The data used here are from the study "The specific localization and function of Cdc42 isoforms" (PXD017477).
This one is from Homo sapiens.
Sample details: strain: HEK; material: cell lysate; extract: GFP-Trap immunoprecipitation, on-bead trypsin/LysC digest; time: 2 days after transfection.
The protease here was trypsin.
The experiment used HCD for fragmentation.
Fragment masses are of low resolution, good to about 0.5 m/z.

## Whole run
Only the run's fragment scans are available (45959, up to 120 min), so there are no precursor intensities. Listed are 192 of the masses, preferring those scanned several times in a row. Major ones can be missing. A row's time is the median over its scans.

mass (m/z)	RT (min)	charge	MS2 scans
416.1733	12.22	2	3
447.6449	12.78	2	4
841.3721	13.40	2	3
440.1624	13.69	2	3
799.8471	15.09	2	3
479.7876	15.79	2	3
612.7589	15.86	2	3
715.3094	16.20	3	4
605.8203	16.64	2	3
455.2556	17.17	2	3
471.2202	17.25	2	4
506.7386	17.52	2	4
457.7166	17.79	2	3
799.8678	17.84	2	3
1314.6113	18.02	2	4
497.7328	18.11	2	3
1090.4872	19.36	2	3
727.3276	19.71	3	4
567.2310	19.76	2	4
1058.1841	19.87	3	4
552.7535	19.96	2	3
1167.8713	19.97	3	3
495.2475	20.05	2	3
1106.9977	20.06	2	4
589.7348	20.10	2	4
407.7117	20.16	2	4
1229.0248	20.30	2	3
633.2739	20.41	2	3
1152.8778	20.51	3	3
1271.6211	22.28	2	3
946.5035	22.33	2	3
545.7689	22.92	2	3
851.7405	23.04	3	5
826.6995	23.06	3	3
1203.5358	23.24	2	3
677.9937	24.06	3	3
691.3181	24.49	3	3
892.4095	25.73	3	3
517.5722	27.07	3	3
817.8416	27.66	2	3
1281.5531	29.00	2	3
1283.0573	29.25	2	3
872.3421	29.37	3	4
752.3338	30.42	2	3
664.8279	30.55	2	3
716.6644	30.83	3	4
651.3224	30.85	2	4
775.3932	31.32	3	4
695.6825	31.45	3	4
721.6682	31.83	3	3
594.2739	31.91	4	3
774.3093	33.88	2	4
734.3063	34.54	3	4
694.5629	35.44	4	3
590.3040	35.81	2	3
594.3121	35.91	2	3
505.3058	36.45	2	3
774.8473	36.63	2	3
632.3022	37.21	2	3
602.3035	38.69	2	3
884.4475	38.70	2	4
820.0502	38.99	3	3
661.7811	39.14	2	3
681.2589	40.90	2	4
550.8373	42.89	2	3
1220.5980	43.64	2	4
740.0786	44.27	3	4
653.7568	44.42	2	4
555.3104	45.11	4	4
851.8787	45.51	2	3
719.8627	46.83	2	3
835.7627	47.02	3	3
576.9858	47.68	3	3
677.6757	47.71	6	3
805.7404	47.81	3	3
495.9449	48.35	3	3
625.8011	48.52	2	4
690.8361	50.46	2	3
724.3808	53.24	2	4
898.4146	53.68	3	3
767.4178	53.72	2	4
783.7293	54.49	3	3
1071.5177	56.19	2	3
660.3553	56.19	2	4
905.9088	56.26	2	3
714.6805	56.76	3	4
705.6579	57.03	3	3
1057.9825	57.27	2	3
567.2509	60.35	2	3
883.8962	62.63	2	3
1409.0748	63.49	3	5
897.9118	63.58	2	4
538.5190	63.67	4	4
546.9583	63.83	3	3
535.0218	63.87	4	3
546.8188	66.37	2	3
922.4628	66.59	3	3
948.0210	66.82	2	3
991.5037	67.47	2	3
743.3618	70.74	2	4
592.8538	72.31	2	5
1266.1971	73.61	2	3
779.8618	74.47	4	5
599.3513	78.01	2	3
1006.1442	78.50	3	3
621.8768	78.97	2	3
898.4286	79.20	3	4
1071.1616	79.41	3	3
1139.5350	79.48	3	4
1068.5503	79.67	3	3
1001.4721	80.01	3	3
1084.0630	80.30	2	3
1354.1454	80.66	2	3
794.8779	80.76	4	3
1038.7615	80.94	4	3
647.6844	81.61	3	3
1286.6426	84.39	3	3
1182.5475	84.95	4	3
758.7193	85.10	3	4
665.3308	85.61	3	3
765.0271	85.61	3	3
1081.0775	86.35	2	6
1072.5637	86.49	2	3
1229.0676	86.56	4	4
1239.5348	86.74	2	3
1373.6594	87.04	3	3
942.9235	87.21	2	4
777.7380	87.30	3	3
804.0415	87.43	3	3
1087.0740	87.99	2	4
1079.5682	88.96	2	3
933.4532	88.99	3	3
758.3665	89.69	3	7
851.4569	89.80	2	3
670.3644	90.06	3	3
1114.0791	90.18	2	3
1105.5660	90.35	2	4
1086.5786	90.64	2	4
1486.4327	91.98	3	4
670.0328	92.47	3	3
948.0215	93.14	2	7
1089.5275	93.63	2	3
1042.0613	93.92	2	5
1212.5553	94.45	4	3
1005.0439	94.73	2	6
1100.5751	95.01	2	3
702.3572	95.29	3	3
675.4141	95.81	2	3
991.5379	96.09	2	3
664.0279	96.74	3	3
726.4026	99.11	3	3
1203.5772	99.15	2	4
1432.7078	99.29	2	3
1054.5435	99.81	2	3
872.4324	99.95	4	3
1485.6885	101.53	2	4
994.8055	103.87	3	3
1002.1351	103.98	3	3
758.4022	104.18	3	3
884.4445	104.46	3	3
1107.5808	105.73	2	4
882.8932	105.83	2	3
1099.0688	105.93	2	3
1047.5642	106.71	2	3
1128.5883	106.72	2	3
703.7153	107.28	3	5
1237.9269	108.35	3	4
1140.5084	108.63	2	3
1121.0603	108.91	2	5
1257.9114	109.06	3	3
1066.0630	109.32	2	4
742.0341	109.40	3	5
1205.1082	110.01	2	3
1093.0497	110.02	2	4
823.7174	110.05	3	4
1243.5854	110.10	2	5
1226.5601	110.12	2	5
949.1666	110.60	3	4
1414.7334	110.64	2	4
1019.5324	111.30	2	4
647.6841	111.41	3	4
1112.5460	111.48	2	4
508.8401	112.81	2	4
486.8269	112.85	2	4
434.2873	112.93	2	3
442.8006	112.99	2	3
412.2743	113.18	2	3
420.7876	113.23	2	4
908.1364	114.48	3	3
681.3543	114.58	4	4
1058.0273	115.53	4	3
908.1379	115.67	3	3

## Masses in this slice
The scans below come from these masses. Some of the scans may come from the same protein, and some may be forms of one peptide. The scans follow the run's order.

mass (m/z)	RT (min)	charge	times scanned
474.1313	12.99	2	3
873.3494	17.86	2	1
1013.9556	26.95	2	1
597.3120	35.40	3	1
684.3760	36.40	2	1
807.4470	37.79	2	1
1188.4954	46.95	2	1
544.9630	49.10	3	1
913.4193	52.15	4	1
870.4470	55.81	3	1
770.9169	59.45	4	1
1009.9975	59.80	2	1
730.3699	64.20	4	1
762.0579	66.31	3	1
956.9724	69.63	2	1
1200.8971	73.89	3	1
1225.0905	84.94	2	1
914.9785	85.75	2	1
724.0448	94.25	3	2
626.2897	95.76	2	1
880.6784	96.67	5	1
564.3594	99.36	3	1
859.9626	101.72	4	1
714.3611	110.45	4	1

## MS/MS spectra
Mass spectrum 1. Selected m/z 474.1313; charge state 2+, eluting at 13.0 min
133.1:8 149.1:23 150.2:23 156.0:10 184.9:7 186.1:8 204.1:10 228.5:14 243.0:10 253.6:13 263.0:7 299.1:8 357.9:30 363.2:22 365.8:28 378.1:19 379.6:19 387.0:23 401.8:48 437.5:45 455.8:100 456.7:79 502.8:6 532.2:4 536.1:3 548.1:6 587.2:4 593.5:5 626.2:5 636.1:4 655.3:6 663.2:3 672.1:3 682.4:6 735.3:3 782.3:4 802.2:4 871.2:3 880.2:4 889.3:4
Annotation: nothing assigned
Possible sequences: unassigned

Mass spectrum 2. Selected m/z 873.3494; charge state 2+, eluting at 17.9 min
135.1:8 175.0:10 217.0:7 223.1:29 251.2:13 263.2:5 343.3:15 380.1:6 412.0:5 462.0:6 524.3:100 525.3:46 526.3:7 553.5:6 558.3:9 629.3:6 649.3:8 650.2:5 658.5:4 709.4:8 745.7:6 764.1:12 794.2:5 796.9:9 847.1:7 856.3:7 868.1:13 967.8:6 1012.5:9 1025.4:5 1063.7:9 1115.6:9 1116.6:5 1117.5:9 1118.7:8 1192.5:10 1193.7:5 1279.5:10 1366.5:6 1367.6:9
Annotation: y1 (175.0), a2 (223.1), b2 (251.2), y3 (343.3), b3 (380.1), y6 (558.3), y7 (629.3), y11 (1063.7), b10 (1117.5), y12 (1192.5), y12+i (1193.7), y13 (1279.5), y14 (1366.5)
Possible sequences: {"SYESSEDCSEAAGSPAR": "90%"}

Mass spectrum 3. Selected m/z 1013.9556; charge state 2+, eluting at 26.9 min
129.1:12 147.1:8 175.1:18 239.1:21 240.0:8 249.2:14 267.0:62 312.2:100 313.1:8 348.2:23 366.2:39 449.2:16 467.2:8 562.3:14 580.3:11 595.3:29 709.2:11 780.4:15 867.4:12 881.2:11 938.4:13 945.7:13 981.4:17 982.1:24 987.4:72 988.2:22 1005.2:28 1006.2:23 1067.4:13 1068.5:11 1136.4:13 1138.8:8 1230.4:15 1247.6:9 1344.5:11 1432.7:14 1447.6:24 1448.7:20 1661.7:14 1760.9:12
Annotation: y1 (175.1), a2 (239.1), b2-18 (249.2), b2 (267.0), y2 (312.2), b3-18 (348.2), b3 (366.2), b4-18 (449.2), b4 (467.2), b5-18 (562.3), b5 (580.3), y5 (595.3), y6 (709.2), y7 (780.4), y8 (867.4), y16^2 (881.2), y9 (938.4), y17^2 (945.7), p-18^2 (1005.2), y10 (1067.4), y10+i (1068.5), y11 or b11-17 (1230.4), b11 (1247.6), y12 (1344.5), b13 (1432.7), y13 (1447.6), y13+i (1448.7), y15 (1661.7), y16 (1760.9)
Possible sequences: {"HEVTICNYEASANPADHR": "90%"}

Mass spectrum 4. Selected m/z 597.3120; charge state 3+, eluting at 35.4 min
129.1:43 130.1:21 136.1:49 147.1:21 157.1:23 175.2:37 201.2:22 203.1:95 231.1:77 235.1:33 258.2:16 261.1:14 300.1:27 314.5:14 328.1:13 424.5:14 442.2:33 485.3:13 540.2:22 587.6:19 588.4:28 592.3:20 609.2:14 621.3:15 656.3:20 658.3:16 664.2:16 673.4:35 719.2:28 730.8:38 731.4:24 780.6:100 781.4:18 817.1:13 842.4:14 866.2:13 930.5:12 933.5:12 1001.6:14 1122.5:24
Annotation: y1-18 (129.1), y1 (147.1), a2 (203.1), b2 (231.1), y2-17 (258.2), y11^2 (609.2), y12^2 (673.4), y13^2 (730.8), y14^2 (780.6), b8-18 (842.4), y8 (930.5), y9 (1001.6)
Possible sequences: {"TEVDESQATKEILAQK": "90%"}

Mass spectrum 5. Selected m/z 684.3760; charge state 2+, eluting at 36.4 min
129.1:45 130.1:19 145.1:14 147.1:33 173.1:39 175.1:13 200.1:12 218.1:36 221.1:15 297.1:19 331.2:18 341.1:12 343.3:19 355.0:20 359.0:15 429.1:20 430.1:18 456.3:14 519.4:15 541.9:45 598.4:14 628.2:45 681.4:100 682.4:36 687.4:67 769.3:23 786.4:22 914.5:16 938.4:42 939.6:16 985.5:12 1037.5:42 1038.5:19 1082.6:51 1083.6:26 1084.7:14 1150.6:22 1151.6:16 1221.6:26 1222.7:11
Annotation: a1 (129.1), y1 (147.1), y2-18 (200.1), y2 (218.1), y3 (331.2), b7^2 (341.1), b11^2 (519.4), b7 (681.4), b7+i (682.4), y7 (687.4), b10 (938.4), b10+i (939.6), b11 (1037.5), b11+i (1038.5), b12 (1150.6), b12+i (1151.6), b13 (1221.6), b13+i (1222.7)
Possible sequences: {"RPGAALDPGCVLAK": "90%"}

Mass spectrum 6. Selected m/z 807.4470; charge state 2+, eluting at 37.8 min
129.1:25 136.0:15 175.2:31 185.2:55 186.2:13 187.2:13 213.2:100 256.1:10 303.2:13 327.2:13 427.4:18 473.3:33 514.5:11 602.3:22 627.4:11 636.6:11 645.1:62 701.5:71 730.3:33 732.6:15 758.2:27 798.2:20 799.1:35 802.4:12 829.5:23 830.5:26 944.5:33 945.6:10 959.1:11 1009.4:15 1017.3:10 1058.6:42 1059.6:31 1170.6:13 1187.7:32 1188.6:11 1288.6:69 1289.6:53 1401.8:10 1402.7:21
Annotation: y1 (175.2), a2 (185.2), b2 (213.2), y2 (303.2), b4 (427.4), y4 (473.3), y5 (602.3), y11^2 (645.1), y12^2 (701.5), y6 (730.3), y13^2 (758.2), p-18^2 (798.2), y7 (829.5), y8 (944.5), y8+i (945.6), y9 (1058.6), y9+i (1059.6), y10-17 (1170.6), y10 (1187.7), y10+i (1188.6), y11 (1288.6), y11+i (1289.6), y12 (1401.8)
Possible sequences: {"VLITENDVKEGLQR": "99%"}

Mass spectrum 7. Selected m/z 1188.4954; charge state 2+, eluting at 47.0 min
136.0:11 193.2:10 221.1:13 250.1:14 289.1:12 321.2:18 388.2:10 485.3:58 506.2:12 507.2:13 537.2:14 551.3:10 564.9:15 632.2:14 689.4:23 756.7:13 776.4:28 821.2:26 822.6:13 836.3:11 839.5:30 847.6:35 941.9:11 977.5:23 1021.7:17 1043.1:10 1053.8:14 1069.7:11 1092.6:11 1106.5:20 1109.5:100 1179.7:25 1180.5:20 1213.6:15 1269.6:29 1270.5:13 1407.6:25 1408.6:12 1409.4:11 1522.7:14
Annotation: imm(Y) (136.0), a2 (193.2), b2 (221.1), y2 (250.1), y3 (321.2), y5 (506.2), b6 (551.3), b7-18 (632.2), b8-18 (689.4), y7 (821.2), b9-18 (836.3), y18^2 (941.9), y19^2 (977.5), y21-18^2 (1069.7), y13 (1407.6), y13+i (1408.6), y14 (1522.7)
Possible sequences: {"GYDSAGVGFDGGNDKDWEANACK": "90%"}

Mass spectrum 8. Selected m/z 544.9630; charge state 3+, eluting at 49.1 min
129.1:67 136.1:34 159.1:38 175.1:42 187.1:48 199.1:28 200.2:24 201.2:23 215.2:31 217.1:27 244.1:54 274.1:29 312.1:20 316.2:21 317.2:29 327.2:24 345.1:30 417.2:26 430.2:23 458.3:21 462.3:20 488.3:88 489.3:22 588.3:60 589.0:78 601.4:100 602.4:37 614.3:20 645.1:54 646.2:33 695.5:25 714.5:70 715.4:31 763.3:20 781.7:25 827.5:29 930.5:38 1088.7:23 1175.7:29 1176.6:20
Annotation: b2 (129.1), y1 (175.1), b3 (244.1), a4 (317.2), b4-18 (327.2), b4 (345.1), y3 (417.2), a5 or y12^3 (430.2), b5 (458.3), y4 (488.3), y4+i (489.3), y11^2 (588.3), y5 (601.4), y5+i (602.4), y12^2 (645.1), y13^2 (695.5), y6 (714.5), y6+i (715.4), y15^2 (781.7), y7 (827.5), y8 (930.5), y10 (1088.7), y11 (1175.7), y11+i (1176.6)
Possible sequences: {"AGDTLSGTCLLIANKR": "90%"}

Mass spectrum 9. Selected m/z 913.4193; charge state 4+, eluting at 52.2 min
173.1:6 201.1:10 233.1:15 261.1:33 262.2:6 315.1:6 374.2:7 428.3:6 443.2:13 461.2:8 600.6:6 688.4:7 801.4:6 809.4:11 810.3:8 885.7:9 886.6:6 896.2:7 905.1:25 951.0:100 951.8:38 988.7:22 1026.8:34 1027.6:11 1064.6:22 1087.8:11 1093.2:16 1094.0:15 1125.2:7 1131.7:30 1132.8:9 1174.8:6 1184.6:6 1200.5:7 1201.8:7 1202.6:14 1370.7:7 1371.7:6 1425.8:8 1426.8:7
Annotation: a2 (233.1), b2 (261.1), b3 (374.2), b4-18 (443.2), b4 (461.2), b6 (688.4), b7 (801.4), y25^3 (885.7), y27^3 (951.0), y28^3 (988.7), y29^3 (1026.8), y30^3 (1064.6), y31^3 (1093.2), y11 (1200.5), y27^2 (1425.8)
Possible sequences: {"MELSLNIPVNHGPQEESCGSSQLHENSGSPETSR": "90%"}

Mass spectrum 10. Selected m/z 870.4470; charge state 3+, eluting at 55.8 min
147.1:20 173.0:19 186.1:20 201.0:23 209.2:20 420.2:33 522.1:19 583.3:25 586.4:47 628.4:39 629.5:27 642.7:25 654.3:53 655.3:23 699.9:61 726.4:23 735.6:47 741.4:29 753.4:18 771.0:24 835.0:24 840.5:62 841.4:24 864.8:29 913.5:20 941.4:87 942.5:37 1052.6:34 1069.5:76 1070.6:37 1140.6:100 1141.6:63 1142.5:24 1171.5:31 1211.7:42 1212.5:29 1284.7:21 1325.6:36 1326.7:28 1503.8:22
Annotation: y1 (147.1), b3^2 (201.0), y4 (420.2), b9^2 (522.1), y5 (583.3), b10^2 (586.4), b5 (628.4), b11^2 (642.7), y6 (654.3), y6+i (655.3), b12^2 (699.9), b13-18^2 (726.4), b13^2 (735.6), b6 (741.4), y7 (753.4), b14^2 (771.0), b15^2 (835.0), y8 (840.5), y8+i (841.4), p-18^3 (864.8), b8 (913.5), y9 (941.4), y9+i (942.5), y10 (1069.5), y10+i (1070.6), y11 (1140.6), y11+i (1141.6), b10 (1171.5), y12 (1211.7), y12+i (1212.5), b11 (1284.7), y13 (1325.6), y13+i (1326.7)
Possible sequences: {"ERDKVLTAEELNAAQTSVAYGCIK": "90%"}

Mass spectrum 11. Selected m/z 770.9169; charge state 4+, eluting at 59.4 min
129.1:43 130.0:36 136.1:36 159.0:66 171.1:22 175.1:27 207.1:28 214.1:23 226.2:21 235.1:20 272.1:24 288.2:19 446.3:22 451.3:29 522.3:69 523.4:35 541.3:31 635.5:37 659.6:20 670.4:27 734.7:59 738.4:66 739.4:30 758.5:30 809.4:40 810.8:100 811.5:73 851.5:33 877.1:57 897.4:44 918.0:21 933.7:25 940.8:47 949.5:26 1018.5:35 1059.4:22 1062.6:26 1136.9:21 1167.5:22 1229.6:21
Annotation: imm(Y) (136.1), y1 (175.1), b4^2 (214.1), y3^2 (226.2), y2 (288.2), b8^2 (446.3), y3 (451.3), y4 (522.3), y5 (635.5), b20^3 (734.7), y6 (738.4), y6+i (739.4), y7 (809.4), b15^2 (851.5), y16^2 (877.1), y25^3 (918.0), b21^2 (1136.9), y11 (1167.5)
Possible sequences: {"SNKPIHTIILNPHVHLVGDDAACIAYIR": "90%"}

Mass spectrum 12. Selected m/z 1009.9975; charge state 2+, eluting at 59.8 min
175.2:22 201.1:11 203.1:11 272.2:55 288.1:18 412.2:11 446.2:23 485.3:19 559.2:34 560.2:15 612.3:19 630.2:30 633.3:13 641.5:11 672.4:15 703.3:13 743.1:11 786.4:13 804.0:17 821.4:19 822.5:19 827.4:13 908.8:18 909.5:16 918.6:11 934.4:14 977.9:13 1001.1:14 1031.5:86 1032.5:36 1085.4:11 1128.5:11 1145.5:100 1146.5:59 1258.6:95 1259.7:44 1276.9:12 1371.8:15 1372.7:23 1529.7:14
Annotation: y1 or a2 (175.2), b2 (203.1), a3 (272.2), b6-18 (559.2), b6-18+i (560.2), b7-18 or y12^2 (630.2), y6 (633.3), y8 (821.4), y18^2 (908.8), y9 (934.4), p-18^2 (1001.1), y10 (1031.5), y10+i (1032.5), b11 (1085.4), y11-17 (1128.5), y11 (1145.5), y11+i (1146.5), y12 (1258.6), y12+i (1259.7), y13 (1371.8), y15 (1529.7)
Possible sequences: {"TTPCSSAIINPLSTAGNSER": "90%"}

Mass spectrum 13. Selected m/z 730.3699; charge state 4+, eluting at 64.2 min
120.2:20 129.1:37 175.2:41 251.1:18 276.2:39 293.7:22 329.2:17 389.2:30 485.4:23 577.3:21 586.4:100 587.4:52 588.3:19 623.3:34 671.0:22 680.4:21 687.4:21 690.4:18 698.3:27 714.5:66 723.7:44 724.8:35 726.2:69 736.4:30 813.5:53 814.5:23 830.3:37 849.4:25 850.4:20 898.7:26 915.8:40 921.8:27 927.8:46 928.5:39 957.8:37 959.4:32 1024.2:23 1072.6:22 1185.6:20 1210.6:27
Annotation: imm(F) (120.2), y1-18 (129.1), b2 (276.2), b3 (389.2), y15^3 (577.3), p-18^4 (726.2), y14^2 (813.5), b14^2 (830.3), y8 (915.8), y16^2 (921.8)
Possible sequences: {"KFIQENIFGICPHMTEDNKDLIQGK": "90%"}

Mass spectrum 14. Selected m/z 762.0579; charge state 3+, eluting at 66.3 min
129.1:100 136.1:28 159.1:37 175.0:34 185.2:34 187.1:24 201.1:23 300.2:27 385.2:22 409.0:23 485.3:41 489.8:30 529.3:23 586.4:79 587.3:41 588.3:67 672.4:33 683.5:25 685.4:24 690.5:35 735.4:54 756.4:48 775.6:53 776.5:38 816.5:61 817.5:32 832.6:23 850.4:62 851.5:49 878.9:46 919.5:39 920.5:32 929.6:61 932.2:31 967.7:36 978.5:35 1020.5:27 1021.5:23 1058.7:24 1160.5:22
Annotation: b2^2 (136.1), y1 (175.0), b8^2 (409.0), y8^2 (489.8), y5 (588.3), y18^3 (672.4), a7 (685.4), y6 (735.4), p-18^3 (756.4), b14^2 (775.6), b8 (816.5), b8+i (817.5), y7 (850.4), b9 (929.6), y8 (978.5), b10 (1058.7)
Possible sequences: {"LRTAGTICLETFKDFPQMGR": "90%"}

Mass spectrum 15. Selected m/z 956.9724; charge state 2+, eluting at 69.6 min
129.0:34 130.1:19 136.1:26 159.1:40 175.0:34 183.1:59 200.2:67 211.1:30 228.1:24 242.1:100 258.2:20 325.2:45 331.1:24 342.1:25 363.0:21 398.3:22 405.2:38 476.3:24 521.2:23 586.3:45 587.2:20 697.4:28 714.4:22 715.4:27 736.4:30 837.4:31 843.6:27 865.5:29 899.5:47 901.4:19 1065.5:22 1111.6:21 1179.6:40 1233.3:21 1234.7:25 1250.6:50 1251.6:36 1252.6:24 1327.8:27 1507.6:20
Annotation: y1-18 (129.0), imm(Y) (136.1), imm(W) (159.1), b2 (242.1), b3 (405.2), b4 (476.3), y5 (521.2), b6-18 (715.4), y7 (736.4), y10 (1065.5), y11 (1179.6), y12 (1250.6), y12+i (1251.6), y14 (1507.6)
Possible sequences: {"IQYAWANSEISQVCATK with an M+1 precursor": "90%"}

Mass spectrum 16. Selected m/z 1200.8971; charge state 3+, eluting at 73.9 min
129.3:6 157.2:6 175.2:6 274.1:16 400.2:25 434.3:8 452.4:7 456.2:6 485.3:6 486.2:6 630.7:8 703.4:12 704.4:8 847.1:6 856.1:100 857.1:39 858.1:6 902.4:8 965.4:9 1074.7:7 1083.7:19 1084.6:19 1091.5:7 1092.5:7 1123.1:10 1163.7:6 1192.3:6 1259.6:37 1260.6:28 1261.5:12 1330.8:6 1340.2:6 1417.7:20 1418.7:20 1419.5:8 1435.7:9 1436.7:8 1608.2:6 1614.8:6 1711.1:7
Annotation: y1-18 (157.2), y1 (175.2), b3 (274.1), y3 (400.2), a5 (456.2), y6 (703.4), y16^2 (856.1), b19^2 (902.4), b9 (965.4), y21^2 or b23-18^2 (1083.7), y9 (1091.5), y11 (1259.6), y12 (1330.8), y13 (1417.7), b15-17 (1418.7), b15 (1435.7), b15+i (1436.7), y32^2 (1608.2)
Possible sequences: {"SGEIPSEQHPGASASPPCASPPVSAPASWDFGVPQR": "90%"}

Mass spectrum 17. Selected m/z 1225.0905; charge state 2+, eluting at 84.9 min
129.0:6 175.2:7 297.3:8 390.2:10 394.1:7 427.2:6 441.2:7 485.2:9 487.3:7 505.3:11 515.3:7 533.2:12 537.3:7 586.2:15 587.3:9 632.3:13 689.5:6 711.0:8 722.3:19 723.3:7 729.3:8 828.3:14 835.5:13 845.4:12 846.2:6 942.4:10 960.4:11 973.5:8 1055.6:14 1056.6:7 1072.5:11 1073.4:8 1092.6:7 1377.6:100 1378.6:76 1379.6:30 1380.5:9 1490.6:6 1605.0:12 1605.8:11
Annotation: y1-18 (129.0), y4 (390.2), a6 (505.3), b6-18 (515.3), b6 (533.2), y5 (537.3), b7 (632.3), y15^2 (689.5), y8 (722.3), y8+i (723.3), b8-17 (729.3), b9-17 (828.3), y9 (835.5), b9 (845.4), b9+i (846.2), b10-17 (942.4), b11-17 (1055.6), b11-17+i (1056.6), b11 (1072.5), b11+i (1073.4), y12 (1092.6), y15 (1377.6), y15+i (1378.6), y16 (1490.6), y17 (1605.0), y17+i (1605.8)
Possible sequences: {"GSDCGIVNVNIPTSGAEIGGAFGGEK": "90%"}

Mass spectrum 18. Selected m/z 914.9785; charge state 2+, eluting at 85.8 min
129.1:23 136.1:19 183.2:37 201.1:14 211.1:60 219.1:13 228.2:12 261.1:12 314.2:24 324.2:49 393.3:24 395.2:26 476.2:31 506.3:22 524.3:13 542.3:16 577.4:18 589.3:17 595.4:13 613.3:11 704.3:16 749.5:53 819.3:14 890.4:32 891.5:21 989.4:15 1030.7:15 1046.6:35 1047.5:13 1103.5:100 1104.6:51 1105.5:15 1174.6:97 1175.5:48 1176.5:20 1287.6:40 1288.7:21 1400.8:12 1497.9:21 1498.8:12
Annotation: y1-18 (129.1), b2-18 (201.1), b2 (219.1), y2 (261.1), b3-18 (314.2), y4 (476.2), b5-18 (524.3), b5 (542.3), y5 (589.3), y6 (704.3), y15^2 (749.5), y7 (819.3), y8 (890.4), y8+i (891.5), y9 (989.4), y10 (1046.6), y10+i (1047.5), y11 (1103.5), y11+i (1104.6), y12 (1174.6), y12+i (1175.5), y13 (1287.6), y13+i (1288.7), y14 (1400.8), y15 (1497.9), y15+i (1498.8)
Possible sequences: {"MSLPLLAGGVADDINTNK": "99%"}

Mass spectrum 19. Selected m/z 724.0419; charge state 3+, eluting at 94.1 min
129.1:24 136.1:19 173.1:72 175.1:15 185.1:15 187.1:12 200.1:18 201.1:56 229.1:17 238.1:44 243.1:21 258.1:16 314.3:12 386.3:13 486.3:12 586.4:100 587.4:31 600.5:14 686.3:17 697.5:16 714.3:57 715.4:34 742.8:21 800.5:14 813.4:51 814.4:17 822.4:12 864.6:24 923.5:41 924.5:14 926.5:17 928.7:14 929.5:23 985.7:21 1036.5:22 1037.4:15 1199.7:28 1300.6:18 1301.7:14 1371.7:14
Annotation: imm(Y) (136.1), a2 (173.1), y1 (175.1), b2 (201.1), b3 (314.3), b9^2 or y4-17 (486.3), y10^2 (600.5), b6 or y12^2 (686.3), y13^2 (742.8), y14^2 (800.5), y7 (822.4), y15^2 (864.6), y8 (923.5), y8+i (924.5), y17^2 (985.7), y9 (1036.5), y9+i (1037.4), y10 (1199.7), y11 (1300.6), y11+i (1301.7), y12 (1371.7)
Possible sequences: {"SLLEQDLATYITECSSLKR": "90%"}

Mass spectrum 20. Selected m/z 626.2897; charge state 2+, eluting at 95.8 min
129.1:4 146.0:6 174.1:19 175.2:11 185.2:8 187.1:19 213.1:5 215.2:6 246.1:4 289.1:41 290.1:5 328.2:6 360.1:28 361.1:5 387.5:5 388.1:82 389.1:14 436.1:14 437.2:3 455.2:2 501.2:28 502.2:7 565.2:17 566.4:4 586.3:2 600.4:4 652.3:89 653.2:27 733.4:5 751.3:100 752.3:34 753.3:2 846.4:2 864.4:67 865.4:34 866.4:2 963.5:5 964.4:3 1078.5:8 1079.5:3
Annotation: a1 (146.0), b1 (174.1), y2 (246.1), b2 (289.1), a3 (360.1), b3 (388.1), b3+i (389.1), y4 (436.1), y4+i (437.2), b4 (501.2), b4+i (502.2), y5 (565.2), y5+i (566.4), b5 (600.4), y6 (652.3), y6+i (653.2), y7-18 (733.4), y7 (751.3), y7+i (752.3), y8-18 (846.4), y8 (864.4), y8+i (865.4), y9 (963.5), y9+i (964.4), y10 (1078.5), y10+i (1079.5)
Possible sequences: {"[+42.0106]-MDVLVSECSAR": "90%"}

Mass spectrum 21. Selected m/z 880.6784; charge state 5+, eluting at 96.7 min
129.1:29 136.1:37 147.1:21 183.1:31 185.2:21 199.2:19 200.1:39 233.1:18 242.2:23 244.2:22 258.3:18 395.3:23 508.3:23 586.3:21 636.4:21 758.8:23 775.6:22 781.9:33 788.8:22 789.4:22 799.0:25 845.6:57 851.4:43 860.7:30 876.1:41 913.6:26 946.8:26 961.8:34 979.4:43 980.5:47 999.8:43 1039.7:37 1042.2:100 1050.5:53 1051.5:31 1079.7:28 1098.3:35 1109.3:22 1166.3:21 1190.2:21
Annotation: y1-18 (129.1), y1 (147.1), b3 (258.3), y3 (395.3), y4 or b5 (508.3), y6 (636.4), b15^2 (788.8), b16^2 (845.6), y8 (851.4), b26^3 (961.8), y9 (979.4), b28^3 (1042.2), y10 (1050.5), y10+i (1051.5), b29^3 (1079.7)
Possible sequences: {"SGLIHVGDELREVNGIPVEDKRPEEIIQILAQSQGAITFK": "90%"}

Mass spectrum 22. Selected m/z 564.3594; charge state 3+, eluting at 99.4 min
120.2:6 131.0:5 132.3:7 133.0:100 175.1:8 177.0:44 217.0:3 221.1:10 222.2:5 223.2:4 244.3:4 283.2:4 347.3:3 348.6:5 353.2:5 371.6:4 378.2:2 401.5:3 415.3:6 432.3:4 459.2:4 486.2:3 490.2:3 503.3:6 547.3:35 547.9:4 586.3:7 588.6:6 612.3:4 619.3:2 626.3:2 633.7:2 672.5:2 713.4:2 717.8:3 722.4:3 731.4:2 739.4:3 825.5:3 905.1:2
Annotation: nothing assigned
Possible sequences: unknown

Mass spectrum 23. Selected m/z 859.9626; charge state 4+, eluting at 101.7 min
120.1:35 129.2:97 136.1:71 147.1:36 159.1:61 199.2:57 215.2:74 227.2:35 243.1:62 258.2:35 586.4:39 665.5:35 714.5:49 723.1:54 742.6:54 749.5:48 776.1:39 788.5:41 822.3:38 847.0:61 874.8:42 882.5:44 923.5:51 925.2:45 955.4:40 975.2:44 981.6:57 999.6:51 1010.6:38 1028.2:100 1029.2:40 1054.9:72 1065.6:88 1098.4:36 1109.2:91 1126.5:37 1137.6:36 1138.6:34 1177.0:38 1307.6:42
Annotation: imm(F) (120.1), y1 (147.1), a2 (215.2), b2 (243.1), b12^2 (665.5), b13^2 (723.1), b14^2 (788.5), y16^2 (874.8), y8 (882.5), b8 (955.4), y28^3 (1028.2), y19^2 (1054.9), b19^2 or y29^3 (1065.6), y12 (1307.6)
Possible sequences: {"LELSENRIFGGLDMLAEKLPNLTHLNLSGNK": "90%"}

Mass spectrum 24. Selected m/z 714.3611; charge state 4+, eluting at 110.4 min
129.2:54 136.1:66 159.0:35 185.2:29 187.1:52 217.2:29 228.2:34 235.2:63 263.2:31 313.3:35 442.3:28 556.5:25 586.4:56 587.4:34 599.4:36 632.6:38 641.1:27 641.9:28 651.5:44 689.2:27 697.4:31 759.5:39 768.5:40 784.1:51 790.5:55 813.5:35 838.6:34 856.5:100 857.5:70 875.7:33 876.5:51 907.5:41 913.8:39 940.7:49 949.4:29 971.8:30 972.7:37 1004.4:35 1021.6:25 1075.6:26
Annotation: nothing assigned
Possible sequences: no confident match

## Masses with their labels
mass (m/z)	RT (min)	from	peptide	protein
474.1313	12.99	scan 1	unassigned	-
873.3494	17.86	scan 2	SYESSEDCSEAAGSPAR	ALKBH5
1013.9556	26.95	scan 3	HEVTICNYEASANPADHR	PITHD1
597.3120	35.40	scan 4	TEVDESQATKEILAQK	DLGAP5
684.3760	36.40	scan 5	RPGAALDPGCVLAK	ACACA
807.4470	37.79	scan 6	VLITENDVKEGLQR	WRNIP1
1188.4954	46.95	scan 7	GYDSAGVGFDGGNDKDWEANACK	GFPT1
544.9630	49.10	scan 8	AGDTLSGTCLLIANKR	CARM1
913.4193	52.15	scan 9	MELSLNIPVNHGPQEESCGSSQLHENSGSPETSR	RIPK2
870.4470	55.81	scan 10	ERDKVLTAEELNAAQTSVAYGCIK	RARS1
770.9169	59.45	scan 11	SNKPIHTIILNPHVHLVGDDAACIAYIR	CAMK2D
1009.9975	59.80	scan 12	TTPCSSAIINPLSTAGNSER	RIPK2
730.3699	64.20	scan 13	KFIQENIFGICPHMTEDNKDLIQGK	PDIA3
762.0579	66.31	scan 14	LRTAGTICLETFKDFPQMGR	GSPT1 (or a close relative)
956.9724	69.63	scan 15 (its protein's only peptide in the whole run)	IQYAWANSEISQVCATK with an M+1 precursor	FIGNL1 (rests on one peptide)
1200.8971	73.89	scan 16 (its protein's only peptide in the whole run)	SGEIPSEQHPGASASPPCASPPVSAPASWDFGVPQR	DLX2 (rests on one peptide)
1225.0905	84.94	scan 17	GSDCGIVNVNIPTSGAEIGGAFGGEK	ALDH7A1
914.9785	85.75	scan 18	MSLPLLAGGVADDINTNK	DLGAP5
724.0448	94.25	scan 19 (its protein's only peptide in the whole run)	SLLEQDLATYITECSSLKR	CIT (rests on one peptide)
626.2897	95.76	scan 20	[+42.0106]-MDVLVSECSAR	RARS1
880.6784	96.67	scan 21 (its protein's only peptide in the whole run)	SGLIHVGDELREVNGIPVEDKRPEEIIQILAQSQGAITFK	MPP7 (rests on one peptide)
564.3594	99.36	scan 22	unassigned	-
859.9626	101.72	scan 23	LELSENRIFGGLDMLAEKLPNLTHLNLSGNK	ANP32B
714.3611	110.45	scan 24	unassigned	-

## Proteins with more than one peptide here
- Scans 4 and 18: 2 peptides of Disks large-associated protein 5 (DLGAP5, Q15398). These scans cover residues 348-363 and 724-741 of its 846 residues.
- Scans 9 and 12: 2 peptides of Receptor-interacting serine/threonine-protein kinase 2 (RIPK2, O43353). These scans cover residues 329-362 and 411-430 of its 540 residues.
- Scans 10 and 20: 2 peptides of Arginine--tRNA ligase, cytoplasmic (RARS1, P54136). These scans cover residues 1-11 and 481-504 of its 660 residues.